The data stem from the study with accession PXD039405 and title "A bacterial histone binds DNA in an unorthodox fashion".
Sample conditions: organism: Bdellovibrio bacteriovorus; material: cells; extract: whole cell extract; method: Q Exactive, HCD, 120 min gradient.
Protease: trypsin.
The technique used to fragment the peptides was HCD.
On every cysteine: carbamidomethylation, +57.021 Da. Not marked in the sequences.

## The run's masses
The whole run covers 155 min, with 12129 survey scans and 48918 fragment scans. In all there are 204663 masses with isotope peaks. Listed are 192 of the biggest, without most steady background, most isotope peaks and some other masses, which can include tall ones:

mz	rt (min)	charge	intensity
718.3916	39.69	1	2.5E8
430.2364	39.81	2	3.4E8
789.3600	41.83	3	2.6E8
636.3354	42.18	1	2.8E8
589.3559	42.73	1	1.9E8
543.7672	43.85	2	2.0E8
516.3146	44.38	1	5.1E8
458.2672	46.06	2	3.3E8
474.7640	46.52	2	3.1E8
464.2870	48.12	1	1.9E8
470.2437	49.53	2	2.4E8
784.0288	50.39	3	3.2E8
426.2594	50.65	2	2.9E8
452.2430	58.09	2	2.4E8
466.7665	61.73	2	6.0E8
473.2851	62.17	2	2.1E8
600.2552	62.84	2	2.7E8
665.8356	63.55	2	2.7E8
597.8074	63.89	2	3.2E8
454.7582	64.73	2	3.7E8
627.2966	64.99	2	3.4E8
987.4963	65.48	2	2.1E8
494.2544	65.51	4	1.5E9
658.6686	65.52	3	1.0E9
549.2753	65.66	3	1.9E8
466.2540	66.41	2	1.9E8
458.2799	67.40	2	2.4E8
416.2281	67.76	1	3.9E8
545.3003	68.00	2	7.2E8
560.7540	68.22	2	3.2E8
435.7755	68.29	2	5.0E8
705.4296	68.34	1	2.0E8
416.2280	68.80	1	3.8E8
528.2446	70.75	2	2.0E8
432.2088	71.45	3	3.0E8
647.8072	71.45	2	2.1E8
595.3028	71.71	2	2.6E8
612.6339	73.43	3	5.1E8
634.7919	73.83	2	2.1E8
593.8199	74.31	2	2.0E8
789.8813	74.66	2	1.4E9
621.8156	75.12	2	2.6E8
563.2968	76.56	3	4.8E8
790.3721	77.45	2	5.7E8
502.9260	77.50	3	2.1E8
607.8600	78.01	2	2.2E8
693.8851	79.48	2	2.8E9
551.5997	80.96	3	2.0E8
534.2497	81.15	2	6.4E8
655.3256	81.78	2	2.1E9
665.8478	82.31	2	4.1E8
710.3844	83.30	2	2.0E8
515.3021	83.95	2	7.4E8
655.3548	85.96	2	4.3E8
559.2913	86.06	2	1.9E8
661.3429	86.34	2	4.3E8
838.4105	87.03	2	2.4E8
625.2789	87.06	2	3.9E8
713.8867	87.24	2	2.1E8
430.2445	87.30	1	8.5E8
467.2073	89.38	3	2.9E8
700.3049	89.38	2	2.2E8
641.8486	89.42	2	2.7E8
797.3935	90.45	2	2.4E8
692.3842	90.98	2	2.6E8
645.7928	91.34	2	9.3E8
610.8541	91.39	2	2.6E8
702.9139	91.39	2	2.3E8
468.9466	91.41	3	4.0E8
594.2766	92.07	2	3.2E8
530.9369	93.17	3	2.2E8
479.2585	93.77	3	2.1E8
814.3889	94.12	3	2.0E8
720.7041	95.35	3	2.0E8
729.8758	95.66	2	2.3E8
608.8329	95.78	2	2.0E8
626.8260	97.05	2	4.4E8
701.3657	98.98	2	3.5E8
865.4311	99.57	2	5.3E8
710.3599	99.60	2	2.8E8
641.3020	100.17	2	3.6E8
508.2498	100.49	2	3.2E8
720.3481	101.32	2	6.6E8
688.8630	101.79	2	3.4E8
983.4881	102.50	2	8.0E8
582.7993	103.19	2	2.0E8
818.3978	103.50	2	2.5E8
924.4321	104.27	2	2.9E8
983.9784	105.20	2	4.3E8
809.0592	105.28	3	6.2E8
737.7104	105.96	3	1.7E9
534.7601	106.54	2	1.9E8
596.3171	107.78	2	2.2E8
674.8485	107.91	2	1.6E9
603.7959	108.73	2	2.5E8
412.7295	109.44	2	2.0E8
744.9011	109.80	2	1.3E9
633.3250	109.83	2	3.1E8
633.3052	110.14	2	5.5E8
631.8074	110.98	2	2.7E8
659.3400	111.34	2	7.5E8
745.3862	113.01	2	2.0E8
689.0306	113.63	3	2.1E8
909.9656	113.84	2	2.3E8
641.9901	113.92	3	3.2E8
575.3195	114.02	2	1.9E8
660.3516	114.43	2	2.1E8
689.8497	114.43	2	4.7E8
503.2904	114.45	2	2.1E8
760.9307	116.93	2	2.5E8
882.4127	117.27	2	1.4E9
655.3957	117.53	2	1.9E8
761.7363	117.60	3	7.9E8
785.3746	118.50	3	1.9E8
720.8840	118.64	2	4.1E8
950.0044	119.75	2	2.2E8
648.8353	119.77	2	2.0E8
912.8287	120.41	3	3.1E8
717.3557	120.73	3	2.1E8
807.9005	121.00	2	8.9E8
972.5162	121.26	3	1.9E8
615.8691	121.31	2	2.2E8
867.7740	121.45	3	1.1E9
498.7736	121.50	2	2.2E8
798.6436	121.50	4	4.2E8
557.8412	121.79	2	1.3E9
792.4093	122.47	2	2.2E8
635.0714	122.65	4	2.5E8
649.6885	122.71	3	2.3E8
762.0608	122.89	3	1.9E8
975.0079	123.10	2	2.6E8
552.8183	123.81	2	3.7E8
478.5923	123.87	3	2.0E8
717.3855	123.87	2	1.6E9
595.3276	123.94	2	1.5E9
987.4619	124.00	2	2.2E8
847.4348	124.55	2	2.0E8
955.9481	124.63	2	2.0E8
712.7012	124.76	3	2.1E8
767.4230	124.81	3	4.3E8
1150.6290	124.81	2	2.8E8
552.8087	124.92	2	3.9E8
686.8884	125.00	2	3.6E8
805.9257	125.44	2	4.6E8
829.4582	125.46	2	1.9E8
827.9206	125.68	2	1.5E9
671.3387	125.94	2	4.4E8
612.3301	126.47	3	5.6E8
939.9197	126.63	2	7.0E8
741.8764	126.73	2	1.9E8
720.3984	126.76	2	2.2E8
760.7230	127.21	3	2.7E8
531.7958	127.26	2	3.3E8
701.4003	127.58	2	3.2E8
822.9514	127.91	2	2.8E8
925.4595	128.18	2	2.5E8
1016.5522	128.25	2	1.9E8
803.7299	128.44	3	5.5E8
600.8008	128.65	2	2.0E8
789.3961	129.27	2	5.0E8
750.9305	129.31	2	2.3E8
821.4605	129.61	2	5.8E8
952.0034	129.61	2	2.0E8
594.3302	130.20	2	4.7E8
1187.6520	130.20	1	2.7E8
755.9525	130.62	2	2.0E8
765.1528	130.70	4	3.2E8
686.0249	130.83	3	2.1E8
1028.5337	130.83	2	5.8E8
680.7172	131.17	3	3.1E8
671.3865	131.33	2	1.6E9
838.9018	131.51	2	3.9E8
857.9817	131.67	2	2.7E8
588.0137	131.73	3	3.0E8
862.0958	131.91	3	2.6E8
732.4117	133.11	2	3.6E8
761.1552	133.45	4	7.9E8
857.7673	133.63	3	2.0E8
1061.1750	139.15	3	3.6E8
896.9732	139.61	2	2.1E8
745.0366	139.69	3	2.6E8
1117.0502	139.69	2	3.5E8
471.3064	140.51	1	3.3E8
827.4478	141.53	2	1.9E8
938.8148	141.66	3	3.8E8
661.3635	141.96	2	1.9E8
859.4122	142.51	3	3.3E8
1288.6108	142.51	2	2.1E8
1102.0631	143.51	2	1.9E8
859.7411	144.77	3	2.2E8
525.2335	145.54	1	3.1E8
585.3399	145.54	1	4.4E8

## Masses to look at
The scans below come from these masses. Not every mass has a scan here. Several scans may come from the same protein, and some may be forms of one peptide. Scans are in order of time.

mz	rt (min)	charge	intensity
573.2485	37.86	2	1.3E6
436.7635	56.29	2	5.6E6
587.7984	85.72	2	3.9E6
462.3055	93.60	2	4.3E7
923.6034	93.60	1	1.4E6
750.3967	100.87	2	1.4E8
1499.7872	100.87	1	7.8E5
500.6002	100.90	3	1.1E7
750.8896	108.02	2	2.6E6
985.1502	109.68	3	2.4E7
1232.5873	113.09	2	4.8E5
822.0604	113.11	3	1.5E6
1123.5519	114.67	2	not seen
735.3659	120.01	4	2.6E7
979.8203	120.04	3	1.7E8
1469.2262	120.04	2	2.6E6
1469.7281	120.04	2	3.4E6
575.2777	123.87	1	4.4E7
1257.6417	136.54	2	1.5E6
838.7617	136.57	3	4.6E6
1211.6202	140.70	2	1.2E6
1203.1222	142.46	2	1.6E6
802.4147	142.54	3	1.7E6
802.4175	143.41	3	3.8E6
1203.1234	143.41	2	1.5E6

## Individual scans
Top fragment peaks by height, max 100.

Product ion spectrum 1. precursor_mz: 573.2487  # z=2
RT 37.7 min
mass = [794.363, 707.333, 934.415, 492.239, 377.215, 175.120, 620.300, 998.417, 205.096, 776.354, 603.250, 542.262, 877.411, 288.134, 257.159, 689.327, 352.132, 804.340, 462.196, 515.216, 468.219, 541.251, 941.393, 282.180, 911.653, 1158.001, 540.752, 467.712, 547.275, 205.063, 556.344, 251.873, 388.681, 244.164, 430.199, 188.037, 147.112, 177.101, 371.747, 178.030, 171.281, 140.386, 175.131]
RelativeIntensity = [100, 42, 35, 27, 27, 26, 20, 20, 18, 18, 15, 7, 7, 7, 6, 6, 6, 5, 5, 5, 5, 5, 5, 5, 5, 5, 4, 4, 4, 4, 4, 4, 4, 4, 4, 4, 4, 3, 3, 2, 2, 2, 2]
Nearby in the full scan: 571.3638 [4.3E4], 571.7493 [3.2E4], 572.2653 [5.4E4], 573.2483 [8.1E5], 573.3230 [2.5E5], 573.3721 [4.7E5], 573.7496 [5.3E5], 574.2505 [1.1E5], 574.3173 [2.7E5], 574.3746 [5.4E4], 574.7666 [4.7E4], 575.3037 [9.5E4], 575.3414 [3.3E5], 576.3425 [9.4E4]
Annotation: 175.120 [y(1) +R], 377.215 [y(3) +TT], 492.239 [y(4) +D], 620.300 [y(5) +Q], 707.333 [y(6) +S], 794.363 [y(7) +S], 941.393 [y(8) +M(+15.99)], 998.417 [y(9) +G], 205.096 [b(2) +FG], 352.132 [b(3) +M(+15.99)], 689.327 [y(6)-18], 776.354 [y(7)-18], 388.681 [y(7)-18^2+], 462.196 [y(8)-18^2+], 934.415 [y(9)-64], 288.134 [b(3)-64], 177.101 [a(2)], 541.251 [prec-64^2+], 205.063 [internal-GM(+15.99)]
Proposed peptide: FGM(+15.99)SSQDTTR [99%]

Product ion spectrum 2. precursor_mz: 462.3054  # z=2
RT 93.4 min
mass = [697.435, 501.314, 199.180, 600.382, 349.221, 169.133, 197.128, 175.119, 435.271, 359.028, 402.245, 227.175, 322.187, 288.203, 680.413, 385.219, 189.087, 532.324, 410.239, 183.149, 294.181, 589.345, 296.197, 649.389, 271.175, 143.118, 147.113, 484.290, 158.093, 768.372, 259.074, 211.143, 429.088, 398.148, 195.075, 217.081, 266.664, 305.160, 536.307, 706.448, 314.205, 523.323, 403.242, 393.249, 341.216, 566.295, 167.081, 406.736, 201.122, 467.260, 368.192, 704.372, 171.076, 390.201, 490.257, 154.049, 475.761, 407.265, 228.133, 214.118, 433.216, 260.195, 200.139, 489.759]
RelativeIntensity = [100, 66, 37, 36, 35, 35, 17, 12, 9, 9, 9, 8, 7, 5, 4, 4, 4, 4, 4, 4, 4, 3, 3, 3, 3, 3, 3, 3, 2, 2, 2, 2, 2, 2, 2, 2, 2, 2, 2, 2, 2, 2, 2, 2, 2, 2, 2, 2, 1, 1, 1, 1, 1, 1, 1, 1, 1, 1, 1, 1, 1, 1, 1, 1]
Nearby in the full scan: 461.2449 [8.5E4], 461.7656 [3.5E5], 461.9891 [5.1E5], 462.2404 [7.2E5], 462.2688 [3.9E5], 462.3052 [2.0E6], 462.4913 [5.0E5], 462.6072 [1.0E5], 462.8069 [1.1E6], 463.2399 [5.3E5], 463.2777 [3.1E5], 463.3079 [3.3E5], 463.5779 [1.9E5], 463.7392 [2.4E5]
Annotation: 175.119 [y(1) +R], 288.203 [y(2) +L], 402.245 [y(3) +N], 501.314 [y(4) +V], 600.382 [y(5) +V], 697.435 [y(6) +P], 349.221 [y(6)^2+], 227.175 [b(2) +II], 158.093 [y(1)-17], 271.175 [y(2)-17], 385.219 [y(3)-17], 484.290 [y(4)-17], 680.413 [y(6)-17], 199.180 [a(2)], 169.133 [internal-PV-28], 183.149 [internal-IP-28], 197.128 [internal-PV], 200.139 [internal-NL-28], 211.143 [internal-IP], 214.118 [internal-VN], 228.133 [internal-NL], 296.197 [internal-PVV], 410.239 [internal-PVVN], 523.323 [internal-PVVNL]
Proposed peptide: IIPVVNLR [99%]

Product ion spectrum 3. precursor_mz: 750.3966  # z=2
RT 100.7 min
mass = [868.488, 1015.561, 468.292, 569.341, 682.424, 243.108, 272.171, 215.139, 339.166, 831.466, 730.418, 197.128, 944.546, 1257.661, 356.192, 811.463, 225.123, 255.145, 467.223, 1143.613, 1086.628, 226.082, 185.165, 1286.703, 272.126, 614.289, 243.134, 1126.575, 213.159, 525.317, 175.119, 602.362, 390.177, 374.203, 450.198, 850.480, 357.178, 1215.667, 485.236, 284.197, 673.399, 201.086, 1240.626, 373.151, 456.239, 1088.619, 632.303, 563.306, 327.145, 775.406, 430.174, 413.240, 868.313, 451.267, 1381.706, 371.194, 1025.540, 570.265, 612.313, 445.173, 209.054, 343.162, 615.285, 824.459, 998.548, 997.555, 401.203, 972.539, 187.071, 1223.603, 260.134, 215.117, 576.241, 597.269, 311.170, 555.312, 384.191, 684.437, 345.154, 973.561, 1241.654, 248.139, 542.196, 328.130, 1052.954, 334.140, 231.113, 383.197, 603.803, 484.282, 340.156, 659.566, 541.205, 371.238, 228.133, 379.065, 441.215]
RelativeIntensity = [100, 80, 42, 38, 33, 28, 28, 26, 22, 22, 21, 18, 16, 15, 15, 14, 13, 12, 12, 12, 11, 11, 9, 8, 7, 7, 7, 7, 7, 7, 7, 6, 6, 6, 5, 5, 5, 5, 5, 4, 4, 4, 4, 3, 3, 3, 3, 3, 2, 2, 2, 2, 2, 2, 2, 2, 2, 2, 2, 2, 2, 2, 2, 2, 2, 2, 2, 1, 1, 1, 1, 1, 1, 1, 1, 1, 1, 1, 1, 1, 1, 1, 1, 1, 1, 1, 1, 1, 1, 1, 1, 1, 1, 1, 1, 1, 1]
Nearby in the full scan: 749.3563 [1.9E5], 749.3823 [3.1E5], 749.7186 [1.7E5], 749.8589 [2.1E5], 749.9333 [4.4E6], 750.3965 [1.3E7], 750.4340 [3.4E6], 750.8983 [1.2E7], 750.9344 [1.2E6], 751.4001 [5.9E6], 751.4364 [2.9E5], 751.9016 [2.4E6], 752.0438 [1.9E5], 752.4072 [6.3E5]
Annotation: 175.119 [y(1) +R], 272.171 [y(2) +P], 371.238 [y(3) +V], 468.292 [y(4) +P], 569.341 [y(5) +T], 682.424 [y(6) +I], 811.463 [y(7) +E], 868.488 [y(8) +G], 1015.561 [y(9) +F], 1143.613 [y(10) +Q], 1257.661 [y(11) +N], 243.134 [b(2) +EI], 357.178 [b(3) +N], 485.236 [b(4) +Q], 632.303 [b(5) +F], 255.145 [y(2)-17], 451.267 [y(4)-17], 850.480 [y(8)-18], 997.555 [y(9)-18], 1126.575 [y(10)-17], 563.306 [y(10)-18^2+], 1240.626 [y(11)-17], 225.123 [b(2)-18], 339.166 [b(3)-18], 467.223 [b(4)-18], 614.289 [b(5)-18], 615.285 [b(5)-17], 215.139 [a(2)], 187.071 [internal-GE], 197.128 [internal-PV], 228.133 [internal-IN], 243.108 [internal-NQ], 334.140 [internal-FGE], 356.192 [internal-INQ], 390.177 [internal-NQF], 401.203 [internal-GEIT]
Proposed peptide: EINQFGEITPVPR [99%]
Likely interfering peptide: LVAEAALTGAGTGVIR/2 at m/z 749.93, with 213.159 [b(2)], 284.197 [b(3)], 413.240 [b(4)], 555.312 [b(6)], 602.362 [y(6)], 673.399 [y(7)], 730.418 [y(8)], 831.466 [y(9)], 944.546 [y(10)], 1086.628 [y(12)], 1215.667 [y(13)], 1286.703 [y(14)]

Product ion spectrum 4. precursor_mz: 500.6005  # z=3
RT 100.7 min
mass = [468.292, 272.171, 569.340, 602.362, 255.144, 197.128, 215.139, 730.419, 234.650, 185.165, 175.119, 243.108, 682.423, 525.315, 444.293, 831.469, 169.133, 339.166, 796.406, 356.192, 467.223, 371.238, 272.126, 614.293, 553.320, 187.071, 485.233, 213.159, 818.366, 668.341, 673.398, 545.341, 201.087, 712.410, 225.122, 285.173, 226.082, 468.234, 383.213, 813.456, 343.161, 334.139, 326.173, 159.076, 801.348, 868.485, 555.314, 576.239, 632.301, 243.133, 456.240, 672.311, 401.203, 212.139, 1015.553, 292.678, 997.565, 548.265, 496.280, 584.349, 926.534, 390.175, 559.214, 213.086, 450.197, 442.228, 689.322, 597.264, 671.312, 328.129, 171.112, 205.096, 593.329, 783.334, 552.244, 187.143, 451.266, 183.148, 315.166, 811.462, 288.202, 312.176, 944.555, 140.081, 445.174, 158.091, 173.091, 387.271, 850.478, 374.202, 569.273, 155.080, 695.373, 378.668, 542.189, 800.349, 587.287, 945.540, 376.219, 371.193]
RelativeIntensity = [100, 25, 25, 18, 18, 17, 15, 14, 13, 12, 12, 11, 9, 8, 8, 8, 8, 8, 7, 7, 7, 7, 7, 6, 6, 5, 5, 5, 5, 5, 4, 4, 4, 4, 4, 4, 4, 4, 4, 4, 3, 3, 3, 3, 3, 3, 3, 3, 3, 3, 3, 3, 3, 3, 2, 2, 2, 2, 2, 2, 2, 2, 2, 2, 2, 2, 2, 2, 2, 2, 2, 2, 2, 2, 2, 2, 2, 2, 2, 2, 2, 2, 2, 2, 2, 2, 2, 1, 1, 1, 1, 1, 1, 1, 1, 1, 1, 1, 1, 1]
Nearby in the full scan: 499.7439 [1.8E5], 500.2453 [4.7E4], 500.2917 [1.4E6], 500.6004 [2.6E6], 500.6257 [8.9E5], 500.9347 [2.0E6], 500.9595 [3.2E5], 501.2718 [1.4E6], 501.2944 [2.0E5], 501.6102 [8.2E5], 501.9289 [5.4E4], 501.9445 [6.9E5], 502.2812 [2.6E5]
Same neutral mass as scan 3, in a different charge state and at about the same time. Shared peaks include scan 3's y(2), y(3), y(4), y(5), y(6), y(7), y(8) and y(9).
Annotation: 175.119 [y(1) +R], 272.171 [y(2) +P], 371.238 [y(3) +V], 468.292 [y(4) +P], 234.650 [y(4)^2+], 569.340 [y(5) +T], 285.173 [y(5)^2+], 682.423 [y(6) +I], 811.462 [y(7) +E], 868.485 [y(8) +G], 1015.553 [y(9) +F], 243.133 [b(2) +EI], 485.233 [b(4) +NQ], 632.301 [b(5) +F], 689.322 [b(6) +G], 818.366 [b(7) +E], 158.091 [y(1)-17], 255.144 [y(2)-17], 451.266 [y(4)-17], 850.478 [y(8)-18], 225.122 [b(2)-18], 339.166 [b(3)-18], 467.223 [b(4)-18], 614.293 [b(5)-18], 671.312 [b(6)-18], 800.349 [b(7)-18], 215.139 [a(2)], 159.076 [internal-GE-28], 169.133 [internal-PV-28], 187.071 [internal-GE], 197.128 [internal-PV], 205.096 [internal-FG], 243.108 [internal-NQ], 334.139 [internal-FGE], 356.192 [internal-INQ], 390.175 [internal-NQF], 401.203 [internal-GEIT]
Proposed peptide: EINQFGEITPVPR [99%]
Likely interfering peptide: LVAEAALTGAGTGVIR/3 at m/z 500.29, with 213.159 [b(2)], 288.202 [y(2)], 387.271 [y(3)], 444.293 [y(4)], 545.341 [y(5)], 555.314 [b(6)], 602.362 [y(6)], 673.398 [y(7)], 730.419 [y(8)], 831.469 [y(9)], 944.555 [y(10)]

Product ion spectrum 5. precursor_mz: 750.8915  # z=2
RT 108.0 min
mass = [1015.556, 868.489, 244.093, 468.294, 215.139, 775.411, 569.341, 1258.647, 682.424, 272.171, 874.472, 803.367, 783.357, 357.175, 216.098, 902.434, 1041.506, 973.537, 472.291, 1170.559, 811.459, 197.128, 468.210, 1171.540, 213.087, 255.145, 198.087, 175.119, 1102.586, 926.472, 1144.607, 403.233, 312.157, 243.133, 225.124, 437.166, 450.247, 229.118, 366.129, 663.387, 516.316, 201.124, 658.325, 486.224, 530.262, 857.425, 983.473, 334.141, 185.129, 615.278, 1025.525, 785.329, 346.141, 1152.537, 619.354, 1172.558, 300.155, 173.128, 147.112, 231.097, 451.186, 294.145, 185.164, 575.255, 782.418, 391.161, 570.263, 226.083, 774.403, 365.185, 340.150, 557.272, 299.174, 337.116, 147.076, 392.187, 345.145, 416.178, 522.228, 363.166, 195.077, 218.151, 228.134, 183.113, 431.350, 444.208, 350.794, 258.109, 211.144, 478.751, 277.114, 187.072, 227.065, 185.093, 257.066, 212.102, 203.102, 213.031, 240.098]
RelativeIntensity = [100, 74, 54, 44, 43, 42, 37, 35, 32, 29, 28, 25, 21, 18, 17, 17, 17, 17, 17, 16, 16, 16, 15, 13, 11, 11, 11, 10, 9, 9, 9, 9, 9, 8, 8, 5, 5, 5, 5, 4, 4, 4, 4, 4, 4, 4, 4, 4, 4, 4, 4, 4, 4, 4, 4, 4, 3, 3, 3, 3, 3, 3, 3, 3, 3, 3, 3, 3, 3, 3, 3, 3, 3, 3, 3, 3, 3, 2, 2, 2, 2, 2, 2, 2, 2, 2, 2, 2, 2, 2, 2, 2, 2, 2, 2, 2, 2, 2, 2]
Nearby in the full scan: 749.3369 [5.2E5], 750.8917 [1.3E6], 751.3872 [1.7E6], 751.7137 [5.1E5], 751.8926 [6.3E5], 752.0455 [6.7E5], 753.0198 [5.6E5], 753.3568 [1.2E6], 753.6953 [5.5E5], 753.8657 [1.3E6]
Relative to scan 4, the neutral mass is about 0.99 Da heavier. Shared peaks include scan 4's y(1), y(2), y(4), y(5), y(6), y(7), y(8) and y(9). Moved by the same mass: scan 4's b(4) to 486.224.
Annotation: 175.119 [y(1) +R], 272.171 [y(2) +P], 468.294 [y(4) +PV], 569.341 [y(5) +T], 682.424 [y(6) +I], 811.459 [y(7) +E], 868.489 [y(8) +G], 1015.556 [y(9) +F], 1144.607 [y(10) +Q(+0.98)], 1258.647 [y(11) +N], 243.133 [b(2) +EI], 357.175 [b(3) +N], 486.224 [b(4) +Q(+0.98)], 255.145 [y(2)-17], 225.124 [b(2)-18], 340.150 [b(3)-17], 468.210 [b(4)-18], 615.278 [b(5)-18], 215.139 [a(2)], 187.072 [internal-GE], 197.128 [internal-PV], 216.098 [internal-NQ(+0.98)-28], 228.134 [internal-IN], 244.093 [internal-NQ(+0.98)], 300.155 [internal-GEI], 334.141 [internal-Q(+0.98)FG], 391.161 [internal-NQ(+0.98)F]
Proposed peptide: EINQ(+0.98)FGEITPVPR [95%]

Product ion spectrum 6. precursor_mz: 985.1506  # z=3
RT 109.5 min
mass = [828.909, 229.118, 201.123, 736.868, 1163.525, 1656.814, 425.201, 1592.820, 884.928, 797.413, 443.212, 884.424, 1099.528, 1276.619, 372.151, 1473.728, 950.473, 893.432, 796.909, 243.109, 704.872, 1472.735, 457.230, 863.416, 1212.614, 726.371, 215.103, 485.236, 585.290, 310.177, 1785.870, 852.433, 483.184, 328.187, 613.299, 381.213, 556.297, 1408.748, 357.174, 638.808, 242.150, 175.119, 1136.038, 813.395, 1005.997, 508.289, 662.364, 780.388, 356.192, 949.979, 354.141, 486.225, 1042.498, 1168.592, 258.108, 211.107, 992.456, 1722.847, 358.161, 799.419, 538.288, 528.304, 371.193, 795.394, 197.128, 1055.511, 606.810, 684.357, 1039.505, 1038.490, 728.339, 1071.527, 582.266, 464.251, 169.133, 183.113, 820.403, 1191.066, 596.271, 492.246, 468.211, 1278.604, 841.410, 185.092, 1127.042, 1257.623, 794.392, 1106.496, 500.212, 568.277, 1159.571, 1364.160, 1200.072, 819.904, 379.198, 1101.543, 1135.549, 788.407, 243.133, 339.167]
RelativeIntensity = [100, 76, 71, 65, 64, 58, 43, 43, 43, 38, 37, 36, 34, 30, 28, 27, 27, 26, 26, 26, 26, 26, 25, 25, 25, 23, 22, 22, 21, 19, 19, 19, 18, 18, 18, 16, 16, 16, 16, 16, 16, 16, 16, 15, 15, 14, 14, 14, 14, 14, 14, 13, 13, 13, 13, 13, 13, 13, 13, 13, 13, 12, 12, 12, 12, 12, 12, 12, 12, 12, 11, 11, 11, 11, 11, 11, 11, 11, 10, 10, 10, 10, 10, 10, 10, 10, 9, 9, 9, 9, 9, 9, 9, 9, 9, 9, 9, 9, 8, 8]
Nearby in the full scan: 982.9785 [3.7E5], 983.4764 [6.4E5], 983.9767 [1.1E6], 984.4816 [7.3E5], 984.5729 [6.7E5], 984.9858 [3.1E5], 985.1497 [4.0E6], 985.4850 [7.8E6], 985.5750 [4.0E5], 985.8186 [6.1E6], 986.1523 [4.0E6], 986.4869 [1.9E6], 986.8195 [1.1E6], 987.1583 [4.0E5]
Annotation: 175.119 [y(1) +R], 508.289 [y(4) +SFV], 726.371 [y(6) +AM(+15.99)], 863.416 [y(7) +H], 992.456 [y(8) +E], 1106.496 [y(9) +N], 1163.525 [y(10) +G], 582.266 [y(10)^2+], 1276.619 [y(11) +L], 638.808 [y(11)^2+], 1472.735 [y(13) +PV], 736.868 [y(13)^2+], 780.388 [y(14)^2+ +S], 1656.814 [y(15) +P], 828.909 [y(15)^2+], 1785.870 [y(16) +E], 893.432 [y(16)^2+], 949.979 [y(17)^2+ +I], 1135.549 [y(20)^2+ +ENQ], 229.118 [b(2) +EV], 328.187 [b(3) +V], 443.212 [b(4) +D], 556.297 [b(5) +L], 684.357 [b(6) +Q], 813.395 [b(7) +E], 1055.511 [b(9) +NQ], 1168.592 [b(10) +I], 662.364 [y(6)-64], 799.419 [y(7)-64], 1099.528 [y(10)-64], 1212.614 [y(11)-64], 606.810 [y(11)-64^2+], 704.872 [y(13)-64^2+], 1592.820 [y(15)-64], 796.909 [y(15)-64^2+], 819.904 [y(15)-18^2+], 820.403 [y(15)-17^2+], 884.424 [y(16)-18^2+], 884.928 [y(16)-17^2+], 1127.042 [y(20)-17^2+], 1191.066 [y(21)-17^2+], 211.107 [b(2)-18], 310.177 [b(3)-18], 425.201 [b(4)-18], 538.288 [b(5)-18], 795.394 [b(7)-18], 1038.490 [b(9)-17], 201.123 [a(2)], 528.304 [a(5)], 169.133 [internal-PV-28], 185.092 [internal-PS], 197.128 [internal-PV], 215.103 [internal-VD], 242.150 [internal-LQ], 243.109 [internal-NQ], 243.133 [internal-IE], 258.108 [internal-QE], 354.141 [internal-QEN-18], 356.192 [internal-NQI], 357.174 [internal-DLQ], 371.193 [internal-LQE], 372.151 [internal-QEN], 381.213 [internal-PSPV], 485.236 [internal-LQEN], 500.212 [internal-QENQ], 797.413 [y(15)-64^2+ isotope], 950.473 [y(17)^2+ isotope], 1473.728 [y(13) isotope]
Proposed peptide: EVVDLQENQIEPSPVLGNEHAM(+15.99)SFVR [99%]

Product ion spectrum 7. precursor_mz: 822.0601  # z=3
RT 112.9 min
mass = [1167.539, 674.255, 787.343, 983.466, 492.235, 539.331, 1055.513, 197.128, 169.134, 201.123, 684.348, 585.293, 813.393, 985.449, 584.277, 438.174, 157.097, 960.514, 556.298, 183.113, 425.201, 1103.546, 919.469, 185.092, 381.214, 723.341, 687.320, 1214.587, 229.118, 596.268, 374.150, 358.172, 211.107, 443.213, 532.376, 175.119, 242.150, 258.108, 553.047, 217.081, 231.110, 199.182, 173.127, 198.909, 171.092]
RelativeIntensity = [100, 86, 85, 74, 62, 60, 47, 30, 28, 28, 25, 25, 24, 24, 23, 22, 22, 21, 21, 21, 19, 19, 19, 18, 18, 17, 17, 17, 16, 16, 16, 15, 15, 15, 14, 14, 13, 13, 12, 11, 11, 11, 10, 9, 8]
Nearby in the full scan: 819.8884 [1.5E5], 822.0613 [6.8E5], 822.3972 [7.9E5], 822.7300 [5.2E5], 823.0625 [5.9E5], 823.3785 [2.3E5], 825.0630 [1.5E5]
Compared with scan 6, the neutral mass is about 489.27 Da lighter. The peaks in common include scan 6's b(2), b(4), b(5), b(6), b(7) and b(9). Moved by the same mass, divided by the ion's charge: that scan's y(7) to 374.150 (y(3) here), y(10) to 674.255 (y(6) here), y(11) to 787.343 (y(7) here), y(13) to 983.466 (y(9) here), y(13)^2+ to 492.235 (y(9)^2+ here).
Annotation: 374.150 [y(3) +HAM(+15.99)], 674.255 [y(6) +GNE], 787.343 [y(7) +L], 983.466 [y(9) +PV], 492.235 [y(9)^2+], 1167.539 [y(11) +PS], 584.277 [y(11)^2+], 229.118 [b(2) +EV], 443.213 [b(4) +VD], 556.298 [b(5) +L], 684.348 [b(6) +Q], 813.393 [b(7) +E], 1055.513 [b(9) +NQ], 723.341 [y(7)-64], 919.469 [y(9)-64], 1103.546 [y(11)-64], 211.107 [b(2)-18], 425.201 [b(4)-18], 201.123 [a(2)], 157.097 [internal-PS-28], 169.134 [internal-PV-28], 185.092 [internal-PS], 197.128 [internal-PV], 242.150 [internal-LQ], 258.108 [internal-QE], 381.214 [internal-PSPV], 438.174 [internal-GNEH]
Proposed peptide: EVVDLQENQIEPSPVLGNEHAM(+15.99) [98%]

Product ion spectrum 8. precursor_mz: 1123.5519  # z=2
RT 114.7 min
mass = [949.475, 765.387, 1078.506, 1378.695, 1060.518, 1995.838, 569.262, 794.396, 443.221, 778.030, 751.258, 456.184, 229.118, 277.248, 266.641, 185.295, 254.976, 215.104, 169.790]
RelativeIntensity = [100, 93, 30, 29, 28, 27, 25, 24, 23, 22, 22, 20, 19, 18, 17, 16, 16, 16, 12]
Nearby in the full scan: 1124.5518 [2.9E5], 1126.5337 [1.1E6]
Against scan 7, the neutral mass is about 218.07 Da lighter. The peaks in common include that scan's b(2) and b(4). Shifted by that mass: that scan's y(6) to 456.184 (y(4) here), y(7) to 569.262 (y(5) here), y(9) to 765.387 (y(7) here), y(11) to 949.475 (y(9) here).
Annotation: 456.184 [y(4)], 569.262 [y(5) +L], 765.387 [y(7) +PV], 949.475 [y(9) +PS], 1078.506 [y(10) +E], 229.118 [b(2) +EV], 443.221 [b(4) +VD], 1060.518 [y(10)-18], 215.104 [internal-VD]
Proposed peptide: EVVDLQENQIEPSPVLGNEH [90%]

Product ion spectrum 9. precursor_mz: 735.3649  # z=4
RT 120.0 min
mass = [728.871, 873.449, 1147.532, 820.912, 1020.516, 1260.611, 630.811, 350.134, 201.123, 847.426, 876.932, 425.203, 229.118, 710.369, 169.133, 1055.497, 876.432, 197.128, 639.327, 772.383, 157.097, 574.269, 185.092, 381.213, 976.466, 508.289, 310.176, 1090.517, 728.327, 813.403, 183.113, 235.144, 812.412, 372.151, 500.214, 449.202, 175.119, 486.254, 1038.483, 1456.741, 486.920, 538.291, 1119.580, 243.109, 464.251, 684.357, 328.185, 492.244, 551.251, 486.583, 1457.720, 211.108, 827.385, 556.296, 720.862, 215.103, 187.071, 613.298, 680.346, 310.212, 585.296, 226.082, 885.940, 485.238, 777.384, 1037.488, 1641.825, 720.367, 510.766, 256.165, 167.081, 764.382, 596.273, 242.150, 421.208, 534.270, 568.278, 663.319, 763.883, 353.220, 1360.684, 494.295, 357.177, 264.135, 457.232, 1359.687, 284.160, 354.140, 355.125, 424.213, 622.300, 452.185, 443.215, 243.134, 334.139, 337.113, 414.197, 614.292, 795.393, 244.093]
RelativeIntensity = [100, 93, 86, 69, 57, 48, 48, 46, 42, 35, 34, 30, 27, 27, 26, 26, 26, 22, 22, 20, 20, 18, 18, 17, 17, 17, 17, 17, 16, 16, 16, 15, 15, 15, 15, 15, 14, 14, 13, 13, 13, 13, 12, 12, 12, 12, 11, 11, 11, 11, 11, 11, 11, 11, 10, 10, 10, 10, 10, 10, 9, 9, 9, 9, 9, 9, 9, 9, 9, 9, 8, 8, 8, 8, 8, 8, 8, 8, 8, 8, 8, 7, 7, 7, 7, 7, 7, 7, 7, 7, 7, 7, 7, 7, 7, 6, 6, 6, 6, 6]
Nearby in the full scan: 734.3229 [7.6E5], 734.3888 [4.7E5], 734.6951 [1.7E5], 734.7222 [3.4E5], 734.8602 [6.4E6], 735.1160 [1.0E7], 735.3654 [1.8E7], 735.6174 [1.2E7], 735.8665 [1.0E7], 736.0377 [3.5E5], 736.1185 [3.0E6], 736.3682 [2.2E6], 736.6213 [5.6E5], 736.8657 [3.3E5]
Annotation: 175.119 [y(1) +R], 508.289 [y(4) +SFV], 639.327 [y(5) +M], 710.369 [y(6) +A], 847.426 [y(7) +H], 424.213 [y(7)^2+], 976.466 [y(8) +E], 1090.517 [y(9) +N], 1147.532 [y(10) +G], 574.269 [y(10)^2+], 1260.611 [y(11) +L], 630.811 [y(11)^2+], 1359.687 [y(12) +V], 680.346 [y(12)^2+], 1456.741 [y(13) +P], 728.871 [y(13)^2+], 486.254 [y(13)^3+], 772.383 [y(14)^2+ +S], 820.912 [y(15)^2+ +P], 229.118 [b(2) +EV], 328.185 [b(3) +V], 443.215 [b(4) +D], 556.296 [b(5) +L], 684.357 [b(6) +Q], 813.403 [b(7) +E], 1055.497 [b(9) +NQ], 622.300 [y(5)-17], 720.367 [y(13)-17^2+], 763.883 [y(14)-17^2+], 812.412 [y(15)-17^2+], 876.432 [y(16)-18^2+], 876.932 [y(16)-17^2+], 211.108 [b(2)-18], 310.176 [b(3)-18], 425.203 [b(4)-18], 538.291 [b(5)-18], 795.393 [b(7)-18], 1037.488 [b(9)-18], 1038.483 [b(9)-17], 201.123 [a(2)], 157.097 [internal-PS-28], 167.081 [internal-PS-18], 169.133 [internal-PV-28], 185.092 [internal-PS], 197.128 [internal-PV], 215.103 [internal-VD], 226.082 [internal-EN-18], 242.150 [internal-LQ], 243.109 [internal-NQ], 243.134 [internal-IE], 244.093 [internal-EN], 284.160 [internal-SPV], 310.212 [internal-PVL], 354.140 [internal-QEN-18], 357.177 [internal-DLQ], 372.151 [internal-QEN], 381.213 [internal-PSPV], 414.197 [internal-LGNE], 452.185 [internal-NEHA], 485.238 [internal-LQEN], 494.295 [internal-PSPVL], 720.862 [y(13)-17^2+ isotope], 764.382 [y(14)-17^2+ isotope], 1360.684 [y(12) isotope]
Proposed peptide: EVVDLQENQIEPSPVLGNEHAMSFVR selected as M+1 [98%]

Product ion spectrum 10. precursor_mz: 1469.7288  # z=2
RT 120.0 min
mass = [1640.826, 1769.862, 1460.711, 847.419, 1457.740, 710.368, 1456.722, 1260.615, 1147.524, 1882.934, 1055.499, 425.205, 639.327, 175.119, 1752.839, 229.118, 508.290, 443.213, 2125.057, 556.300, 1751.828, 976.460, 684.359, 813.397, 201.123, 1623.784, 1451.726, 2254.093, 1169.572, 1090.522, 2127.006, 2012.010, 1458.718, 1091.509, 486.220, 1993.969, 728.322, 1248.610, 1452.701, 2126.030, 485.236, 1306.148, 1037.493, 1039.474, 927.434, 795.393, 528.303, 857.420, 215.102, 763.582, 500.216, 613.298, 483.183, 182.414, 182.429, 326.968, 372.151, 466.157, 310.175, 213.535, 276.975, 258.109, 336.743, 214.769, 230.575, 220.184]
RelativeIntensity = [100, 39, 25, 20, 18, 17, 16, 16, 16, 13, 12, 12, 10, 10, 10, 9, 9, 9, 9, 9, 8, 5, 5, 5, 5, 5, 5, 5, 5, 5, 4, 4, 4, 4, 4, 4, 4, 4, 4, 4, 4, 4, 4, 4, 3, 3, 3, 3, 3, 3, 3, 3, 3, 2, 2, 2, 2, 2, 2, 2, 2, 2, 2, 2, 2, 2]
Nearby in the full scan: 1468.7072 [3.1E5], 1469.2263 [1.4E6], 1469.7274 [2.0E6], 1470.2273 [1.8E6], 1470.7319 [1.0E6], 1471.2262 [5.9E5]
Annotation: 175.119 [y(1) +R], 508.290 [y(4) +SFV], 639.327 [y(5) +M], 710.368 [y(6) +A], 847.419 [y(7) +H], 976.460 [y(8) +E], 1090.522 [y(9) +N], 1147.524 [y(10) +G], 1260.615 [y(11) +L], 1456.722 [y(13) +PV], 1640.826 [y(15) +PS], 1769.862 [y(16) +E], 1882.934 [y(17) +I], 2125.057 [y(19) +NQ], 2254.093 [y(20) +E], 229.118 [b(2) +EV], 443.213 [b(4) +VD], 556.300 [b(5) +L], 684.359 [b(6) +Q], 813.397 [b(7) +E], 927.434 [b(8) +N], 1055.499 [b(9) +Q], 1623.784 [y(15)-17], 1751.828 [y(16)-18], 1752.839 [y(16)-17], 1993.969 [y(18)-17], 310.175 [b(3)-18], 425.205 [b(4)-18], 795.393 [b(7)-18], 1037.493 [b(9)-18], 201.123 [a(2)], 528.303 [a(5)], 1460.711 [prec-17^2+], 215.102 [internal-VD], 258.109 [internal-QE], 372.151 [internal-QEN], 485.236 [internal-LQEN], 486.220 [internal-DLQE]
Proposed peptide: EVVDLQENQIEPSPVLGNEHAMSFVR selected as M+1 [99%]

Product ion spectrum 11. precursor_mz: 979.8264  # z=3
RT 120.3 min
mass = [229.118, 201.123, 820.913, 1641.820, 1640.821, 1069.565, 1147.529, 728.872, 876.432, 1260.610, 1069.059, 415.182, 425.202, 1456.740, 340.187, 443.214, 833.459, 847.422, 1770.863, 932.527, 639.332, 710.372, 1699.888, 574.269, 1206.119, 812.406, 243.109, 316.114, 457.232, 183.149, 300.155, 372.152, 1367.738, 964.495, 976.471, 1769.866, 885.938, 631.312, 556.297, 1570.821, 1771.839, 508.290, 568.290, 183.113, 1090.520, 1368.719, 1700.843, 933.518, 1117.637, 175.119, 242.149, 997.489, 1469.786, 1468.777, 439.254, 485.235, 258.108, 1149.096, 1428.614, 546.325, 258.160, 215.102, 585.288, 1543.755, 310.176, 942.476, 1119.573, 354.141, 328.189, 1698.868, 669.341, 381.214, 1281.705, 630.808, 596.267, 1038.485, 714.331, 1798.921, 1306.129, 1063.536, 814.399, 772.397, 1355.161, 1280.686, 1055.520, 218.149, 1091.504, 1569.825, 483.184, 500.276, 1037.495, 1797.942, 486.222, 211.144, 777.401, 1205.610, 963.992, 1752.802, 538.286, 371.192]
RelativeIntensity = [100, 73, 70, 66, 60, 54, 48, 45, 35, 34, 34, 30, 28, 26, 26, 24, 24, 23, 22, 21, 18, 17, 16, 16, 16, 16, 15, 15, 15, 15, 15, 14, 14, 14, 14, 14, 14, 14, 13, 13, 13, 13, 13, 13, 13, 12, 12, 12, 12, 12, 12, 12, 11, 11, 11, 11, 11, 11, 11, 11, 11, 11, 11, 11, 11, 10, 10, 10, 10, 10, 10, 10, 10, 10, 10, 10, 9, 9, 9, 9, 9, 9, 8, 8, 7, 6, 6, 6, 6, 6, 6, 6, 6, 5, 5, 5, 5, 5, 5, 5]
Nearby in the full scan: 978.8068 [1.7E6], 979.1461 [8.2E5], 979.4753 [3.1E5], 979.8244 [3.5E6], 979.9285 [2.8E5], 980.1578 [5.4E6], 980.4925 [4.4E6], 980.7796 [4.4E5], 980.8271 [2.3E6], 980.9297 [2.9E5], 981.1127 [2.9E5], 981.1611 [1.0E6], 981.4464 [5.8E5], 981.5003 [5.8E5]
Relative to scan 6, the neutral mass is about 15.97 Da lighter. Shared peaks include scan 6's b(2), b(3), b(4), b(5), b(9), y(1) and y(4). Moved by the same mass, divided by the ion's charge: scan 6's y(8) to 976.471, y(9) to 1090.520, y(10) to 1147.529, y(10)^2+ to 574.269, y(11)^2+ to 630.808.
Annotation: 175.119 [y(1) +R], 508.290 [y(4) +SFV], 639.332 [y(5) +M], 710.372 [y(6) +A], 847.422 [y(7) +H], 976.471 [y(8) +E], 1090.520 [y(9) +N], 1147.529 [y(10) +G], 574.269 [y(10)^2+], 1260.610 [y(11) +L], 630.808 [y(11)^2+], 1456.740 [y(13) +PV], 728.872 [y(13)^2+], 1543.755 [y(14) +S], 772.397 [y(14)^2+], 1640.821 [y(15) +P], 820.913 [y(15)^2+], 1769.866 [y(16) +E], 1355.161 [y(24)^2+], 229.118 [b(2) +EV], 328.189 [b(3) +V], 443.214 [b(4) +D], 556.297 [b(5) +L], 1055.520 [b(9)], 812.406 [y(15)-17^2+], 876.432 [y(16)-18^2+], 997.489 [y(18)-17^2+], 310.176 [b(3)-18], 425.202 [b(4)-18], 538.286 [b(5)-18], 1037.495 [b(9)-18], 1038.485 [b(9)-17], 201.123 [a(2)], 215.102 [internal-VD], 242.149 [internal-LQ], 243.109 [internal-NQ], 258.108 [internal-QE], 340.187 [internal-IEP], 354.141 [internal-QEN-18], 371.192 [internal-LQE], 372.152 [internal-QEN], 381.214 [internal-PSPV], 485.235 [internal-LQEN], 486.222 [internal-DLQE], 631.312 [y(11)^2+ isotope], 1641.820 [y(15) isotope], 1770.863 [y(16) isotope]
Proposed peptide: EVVDLQENQIEPSPVLGNEHAMSFVR [90%]

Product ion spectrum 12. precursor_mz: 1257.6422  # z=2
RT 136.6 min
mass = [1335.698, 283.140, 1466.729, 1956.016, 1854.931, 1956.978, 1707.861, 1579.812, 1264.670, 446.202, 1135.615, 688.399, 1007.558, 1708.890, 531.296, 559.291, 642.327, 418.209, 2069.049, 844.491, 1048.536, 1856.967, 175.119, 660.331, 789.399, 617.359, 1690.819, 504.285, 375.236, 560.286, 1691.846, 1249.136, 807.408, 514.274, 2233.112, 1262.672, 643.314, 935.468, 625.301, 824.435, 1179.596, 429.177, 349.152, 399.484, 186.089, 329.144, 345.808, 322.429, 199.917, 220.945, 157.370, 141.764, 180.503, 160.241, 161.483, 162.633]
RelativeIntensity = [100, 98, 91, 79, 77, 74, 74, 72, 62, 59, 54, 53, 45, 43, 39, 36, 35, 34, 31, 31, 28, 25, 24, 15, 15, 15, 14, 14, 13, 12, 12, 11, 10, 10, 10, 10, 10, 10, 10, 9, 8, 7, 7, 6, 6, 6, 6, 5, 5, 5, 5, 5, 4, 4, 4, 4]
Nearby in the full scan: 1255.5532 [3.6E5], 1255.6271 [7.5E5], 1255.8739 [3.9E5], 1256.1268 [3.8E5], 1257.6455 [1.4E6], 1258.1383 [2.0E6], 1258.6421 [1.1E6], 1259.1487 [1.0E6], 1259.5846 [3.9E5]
Annotation: 175.119 [y(1) +R], 375.236 [y(3) +TV], 504.285 [y(4) +E], 617.359 [y(5) +I], 688.399 [y(6) +A], 844.491 [y(8) +GV], 1007.558 [y(9) +Y], 1135.615 [y(10) +Q], 1264.670 [y(11) +E], 1335.698 [y(12) +A], 1466.729 [y(13) +M], 1579.812 [y(14) +L], 1707.861 [y(15) +Q], 1854.931 [y(16) +F], 1956.016 [y(17) +T], 2069.049 [y(18) +L], 283.140 [b(3) +PGQ], 446.202 [b(4) +Y], 559.291 [b(5) +L], 660.331 [b(6) +T], 807.408 [b(7) +F], 935.468 [b(8) +Q], 1048.536 [b(9) +L], 1179.596 [b(10) +M], 1690.819 [y(15)-17], 429.177 [b(4)-17], 642.327 [b(6)-18], 643.314 [b(6)-17], 789.399 [b(7)-18], 418.209 [a(4)], 531.296 [a(5)], 1249.136 [prec-17^2+], 186.089 [internal-GQ], 329.144 [internal-AEQ], 349.152 [internal-GQY]
Proposed peptide: PGQYLTFQLMAEQYGVAIETVR [99%]

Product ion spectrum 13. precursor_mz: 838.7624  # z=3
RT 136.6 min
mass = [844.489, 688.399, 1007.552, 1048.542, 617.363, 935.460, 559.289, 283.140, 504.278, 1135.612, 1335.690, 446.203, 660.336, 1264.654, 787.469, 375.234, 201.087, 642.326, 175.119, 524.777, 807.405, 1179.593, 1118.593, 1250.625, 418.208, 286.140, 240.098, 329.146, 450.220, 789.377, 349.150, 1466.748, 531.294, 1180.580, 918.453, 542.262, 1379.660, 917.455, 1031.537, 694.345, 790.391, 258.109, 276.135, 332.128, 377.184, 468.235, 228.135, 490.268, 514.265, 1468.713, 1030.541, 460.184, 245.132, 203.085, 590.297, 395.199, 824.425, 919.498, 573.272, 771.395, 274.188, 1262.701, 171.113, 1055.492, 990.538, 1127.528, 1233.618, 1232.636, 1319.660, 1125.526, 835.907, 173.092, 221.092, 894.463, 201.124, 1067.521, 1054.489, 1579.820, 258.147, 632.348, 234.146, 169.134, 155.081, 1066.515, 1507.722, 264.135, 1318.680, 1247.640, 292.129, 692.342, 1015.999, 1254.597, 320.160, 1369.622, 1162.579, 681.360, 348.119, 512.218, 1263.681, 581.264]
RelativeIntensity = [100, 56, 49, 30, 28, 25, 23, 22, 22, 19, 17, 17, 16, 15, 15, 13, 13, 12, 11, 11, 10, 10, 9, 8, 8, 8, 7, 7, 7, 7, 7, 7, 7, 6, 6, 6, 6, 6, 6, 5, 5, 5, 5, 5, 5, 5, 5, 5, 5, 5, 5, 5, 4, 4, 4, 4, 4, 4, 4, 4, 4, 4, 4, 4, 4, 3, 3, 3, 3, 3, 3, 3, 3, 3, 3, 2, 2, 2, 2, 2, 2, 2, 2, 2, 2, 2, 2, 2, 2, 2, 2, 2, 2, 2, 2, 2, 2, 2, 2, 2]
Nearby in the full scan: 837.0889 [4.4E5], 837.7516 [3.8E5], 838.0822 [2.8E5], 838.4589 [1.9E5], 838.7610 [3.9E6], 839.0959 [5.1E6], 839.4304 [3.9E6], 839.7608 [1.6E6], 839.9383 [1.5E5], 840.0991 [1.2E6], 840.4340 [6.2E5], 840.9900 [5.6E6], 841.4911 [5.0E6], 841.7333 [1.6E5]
Same neutral mass as scan 12, at another charge and at about the same time. Shared peaks include scan 12's y(5), y(6), y(8), y(9), y(10), y(11), y(12) and y(14).
Annotation: 175.119 [y(1) +R], 274.188 [y(2) +V], 375.234 [y(3) +T], 504.278 [y(4) +E], 617.363 [y(5) +I], 688.399 [y(6) +A], 787.469 [y(7) +V], 844.489 [y(8) +G], 1007.552 [y(9) +Y], 1135.612 [y(10) +Q], 1264.654 [y(11) +E], 1335.690 [y(12) +A], 1579.820 [y(14) +LM], 155.081 [b(2) +PG], 283.140 [b(3) +Q], 446.203 [b(4) +Y], 559.289 [b(5) +L], 660.336 [b(6) +T], 807.405 [b(7) +F], 935.460 [b(8) +Q], 1048.542 [b(9) +L], 1179.593 [b(10) +M], 1250.625 [b(11) +A], 1379.660 [b(12) +E], 1507.722 [b(13) +Q], 1118.593 [y(10)-17], 542.262 [b(5)-17], 642.326 [b(6)-18], 917.455 [b(8)-18], 1030.541 [b(9)-18], 418.208 [a(4)], 531.294 [a(5)], 171.113 [internal-VA], 173.092 [internal-AE-28], 201.087 [internal-AE], 201.124 [internal-TV], 203.085 [internal-MA], 221.092 [internal-YG], 228.135 [internal-GVA], 240.098 [internal-EQ-18], 245.132 [internal-LM], 258.109 [internal-EQ], 264.135 [internal-QY-28], 276.135 [internal-FQ], 292.129 [internal-QY], 320.160 [internal-YGV], 329.146 [internal-AEQ], 332.128 [internal-MAE], 349.150 [internal-GQY], 377.184 [internal-TFQ], 460.184 [internal-MAEQ], 490.268 [internal-LTFQ], 918.453 [b(8)-18 isotope], 1031.537 [b(9)-18 isotope]
Proposed peptide: PGQYLTFQLMAEQYGVAIETVR [99%]

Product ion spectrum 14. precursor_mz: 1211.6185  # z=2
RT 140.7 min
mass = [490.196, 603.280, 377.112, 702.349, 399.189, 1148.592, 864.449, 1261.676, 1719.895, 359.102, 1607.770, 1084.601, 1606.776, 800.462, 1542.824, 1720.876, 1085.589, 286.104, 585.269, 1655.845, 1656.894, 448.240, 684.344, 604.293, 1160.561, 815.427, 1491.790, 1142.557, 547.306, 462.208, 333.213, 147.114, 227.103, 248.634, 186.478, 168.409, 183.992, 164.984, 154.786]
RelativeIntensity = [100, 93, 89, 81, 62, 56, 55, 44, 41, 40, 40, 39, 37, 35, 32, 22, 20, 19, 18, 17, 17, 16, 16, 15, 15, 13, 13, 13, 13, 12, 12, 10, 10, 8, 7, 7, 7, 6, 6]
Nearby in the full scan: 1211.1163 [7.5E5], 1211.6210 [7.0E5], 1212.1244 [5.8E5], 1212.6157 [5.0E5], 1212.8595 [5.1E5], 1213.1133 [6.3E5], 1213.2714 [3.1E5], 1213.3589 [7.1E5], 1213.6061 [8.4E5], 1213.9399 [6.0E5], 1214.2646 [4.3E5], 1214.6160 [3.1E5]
Annotation: 147.114 [y(1) +K], 333.213 [y(3) +SV], 448.240 [y(4) +D], 547.306 [y(5) +V], 864.449 [y(8) +GM(+15.99)I], 1148.592 [y(11) +GQV], 1261.676 [y(12) +I], 1491.790 [y(14) +TE], 1606.776 [y(15) +D], 1719.895 [y(16) +I], 377.112 [b(3) +DTC], 490.196 [b(4) +I], 603.280 [b(5) +I], 702.349 [b(6) +V], 815.427 [b(7) +I], 1160.561 [b(10) +DTE], 1084.601 [y(11)-64], 359.102 [b(3)-18], 585.269 [b(5)-18], 684.344 [b(6)-18], 1142.557 [b(10)-18], 1607.770 [y(15) isotope]
Proposed peptide: DTCIIVIDTEIGQVGM(+15.99)IVDSVK selected as M+1 [99%]

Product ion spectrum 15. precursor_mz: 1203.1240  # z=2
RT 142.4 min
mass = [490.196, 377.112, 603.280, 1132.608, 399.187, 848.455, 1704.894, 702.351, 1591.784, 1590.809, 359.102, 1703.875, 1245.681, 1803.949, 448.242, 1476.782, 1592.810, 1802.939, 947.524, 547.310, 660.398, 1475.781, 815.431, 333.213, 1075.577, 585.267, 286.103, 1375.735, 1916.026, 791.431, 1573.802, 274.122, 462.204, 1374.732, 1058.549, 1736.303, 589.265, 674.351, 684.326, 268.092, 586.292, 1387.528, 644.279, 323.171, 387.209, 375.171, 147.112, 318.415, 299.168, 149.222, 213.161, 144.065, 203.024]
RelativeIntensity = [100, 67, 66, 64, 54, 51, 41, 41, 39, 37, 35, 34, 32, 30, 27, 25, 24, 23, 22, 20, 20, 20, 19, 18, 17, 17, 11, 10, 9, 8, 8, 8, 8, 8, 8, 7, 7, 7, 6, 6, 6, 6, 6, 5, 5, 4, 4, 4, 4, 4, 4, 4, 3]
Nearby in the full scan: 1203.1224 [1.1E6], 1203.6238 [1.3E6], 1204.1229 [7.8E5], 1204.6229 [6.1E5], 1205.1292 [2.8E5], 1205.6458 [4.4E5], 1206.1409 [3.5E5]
Annotation: 147.112 [y(1) +K], 333.213 [y(3) +SV], 448.242 [y(4) +D], 547.310 [y(5) +V], 660.398 [y(6) +I], 791.431 [y(7) +M], 848.455 [y(8) +G], 947.524 [y(9) +V], 1075.577 [y(10) +Q], 1132.608 [y(11) +G], 1245.681 [y(12) +I], 1374.732 [y(13) +E], 1475.781 [y(14) +T], 1590.809 [y(15) +D], 1703.875 [y(16) +I], 1802.939 [y(17) +V], 1916.026 [y(18) +I], 377.112 [b(3) +DTC], 490.196 [b(4) +I], 603.280 [b(5) +I], 702.351 [b(6) +V], 815.431 [b(7) +I], 1058.549 [y(10)-17], 1573.802 [y(15)-17], 359.102 [b(3)-18], 585.267 [b(5)-18], 684.326 [b(6)-18], 462.204 [a(4)], 674.351 [a(6)], 213.161 [internal-IV], 274.122 [internal-CI], 375.171 [internal-TCI], 1375.735 [y(13) isotope], 1476.782 [y(14) isotope], 1803.949 [y(17) isotope]
Proposed peptide: DTCIIVIDTEIGQVGMIVDSVK [99%]

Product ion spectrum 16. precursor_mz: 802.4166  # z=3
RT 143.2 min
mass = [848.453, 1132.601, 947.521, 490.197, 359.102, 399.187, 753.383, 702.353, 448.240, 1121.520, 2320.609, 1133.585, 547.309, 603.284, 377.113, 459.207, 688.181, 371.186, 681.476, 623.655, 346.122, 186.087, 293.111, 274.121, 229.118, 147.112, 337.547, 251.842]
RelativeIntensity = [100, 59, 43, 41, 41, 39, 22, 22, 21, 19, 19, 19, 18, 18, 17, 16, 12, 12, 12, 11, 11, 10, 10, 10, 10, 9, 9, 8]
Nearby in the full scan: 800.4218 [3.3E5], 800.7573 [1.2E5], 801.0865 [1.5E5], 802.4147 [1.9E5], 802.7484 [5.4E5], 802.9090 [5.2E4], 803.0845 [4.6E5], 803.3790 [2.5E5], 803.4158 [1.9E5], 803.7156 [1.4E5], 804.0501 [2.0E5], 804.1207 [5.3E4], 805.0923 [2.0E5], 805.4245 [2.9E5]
Same neutral mass as scan 15, at another charge. Shared peaks include scan 15's b(5), b(6), y(1), y(4), y(5), y(8), y(9) and y(11).
Annotation: 147.112 [y(1) +K], 448.240 [y(4) +DSV], 547.309 [y(5) +V], 848.453 [y(8) +GMI], 947.521 [y(9) +V], 1132.601 [y(11) +GQ], 377.113 [b(3) +DTC], 490.197 [b(4) +I], 603.284 [b(5) +I], 702.353 [b(6) +V], 359.102 [b(3)-18], 186.087 [internal-GQ], 229.118 [internal-ID], 274.121 [internal-CI], 346.122 [internal-DTE], 459.207 [internal-IDTE]
Proposed peptide: DTCIIVIDTEIGQVGMIVDSVK [90%]

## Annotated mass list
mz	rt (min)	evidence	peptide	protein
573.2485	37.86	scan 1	FGM(+15.99)SSQDTTR	cheW
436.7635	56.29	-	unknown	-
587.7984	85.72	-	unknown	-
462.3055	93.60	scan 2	IIPVVNLR	cheW
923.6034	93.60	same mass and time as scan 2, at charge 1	IIPVVNLR	cheW
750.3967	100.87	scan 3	EINQFGEITPVPR	cheW
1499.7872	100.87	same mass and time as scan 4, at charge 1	EINQFGEITPVPR	cheW
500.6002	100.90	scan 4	EINQFGEITPVPR	cheW
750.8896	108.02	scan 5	EINQ(+0.98)FGEITPVPR	cheW
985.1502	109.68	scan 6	EVVDLQENQIEPSPVLGNEHAM(+15.99)SFVR	cheW
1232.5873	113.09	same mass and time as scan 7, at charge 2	EVVDLQENQIEPSPVLGNEHAM(+15.99)	cheW
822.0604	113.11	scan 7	EVVDLQENQIEPSPVLGNEHAM(+15.99)	cheW
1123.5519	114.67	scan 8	EVVDLQENQIEPSPVLGNEH	cheW
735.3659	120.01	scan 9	EVVDLQENQIEPSPVLGNEHAMSFVR selected as M+1	cheW
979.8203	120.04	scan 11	EVVDLQENQIEPSPVLGNEHAMSFVR	cheW
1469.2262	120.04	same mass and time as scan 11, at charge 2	EVVDLQENQIEPSPVLGNEHAMSFVR	cheW
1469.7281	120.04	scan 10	EVVDLQENQIEPSPVLGNEHAMSFVR selected as M+1	cheW
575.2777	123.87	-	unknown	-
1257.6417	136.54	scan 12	PGQYLTFQLMAEQYGVAIETVR	cheW
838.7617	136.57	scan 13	PGQYLTFQLMAEQYGVAIETVR	cheW
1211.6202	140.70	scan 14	DTCIIVIDTEIGQVGM(+15.99)IVDSVK selected as M+1	cheW
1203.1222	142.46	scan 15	DTCIIVIDTEIGQVGMIVDSVK	cheW
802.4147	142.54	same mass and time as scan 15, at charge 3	DTCIIVIDTEIGQVGMIVDSVK	cheW
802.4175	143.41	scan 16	DTCIIVIDTEIGQVGMIVDSVK	cheW
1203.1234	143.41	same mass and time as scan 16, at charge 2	DTCIIVIDTEIGQVGMIVDSVK	cheW

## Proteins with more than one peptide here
- Scans 1, 2, 3, 4, 5, 6, 7, 8, 9, 10, 11, 12, 13, 14, 15 and 16: 8 peptides of Purine-binding chemotaxis protein CheW (cheW, Q6MHR9). These scans cover residues 10-44, 59-66 and 69-126 of its 165 residues.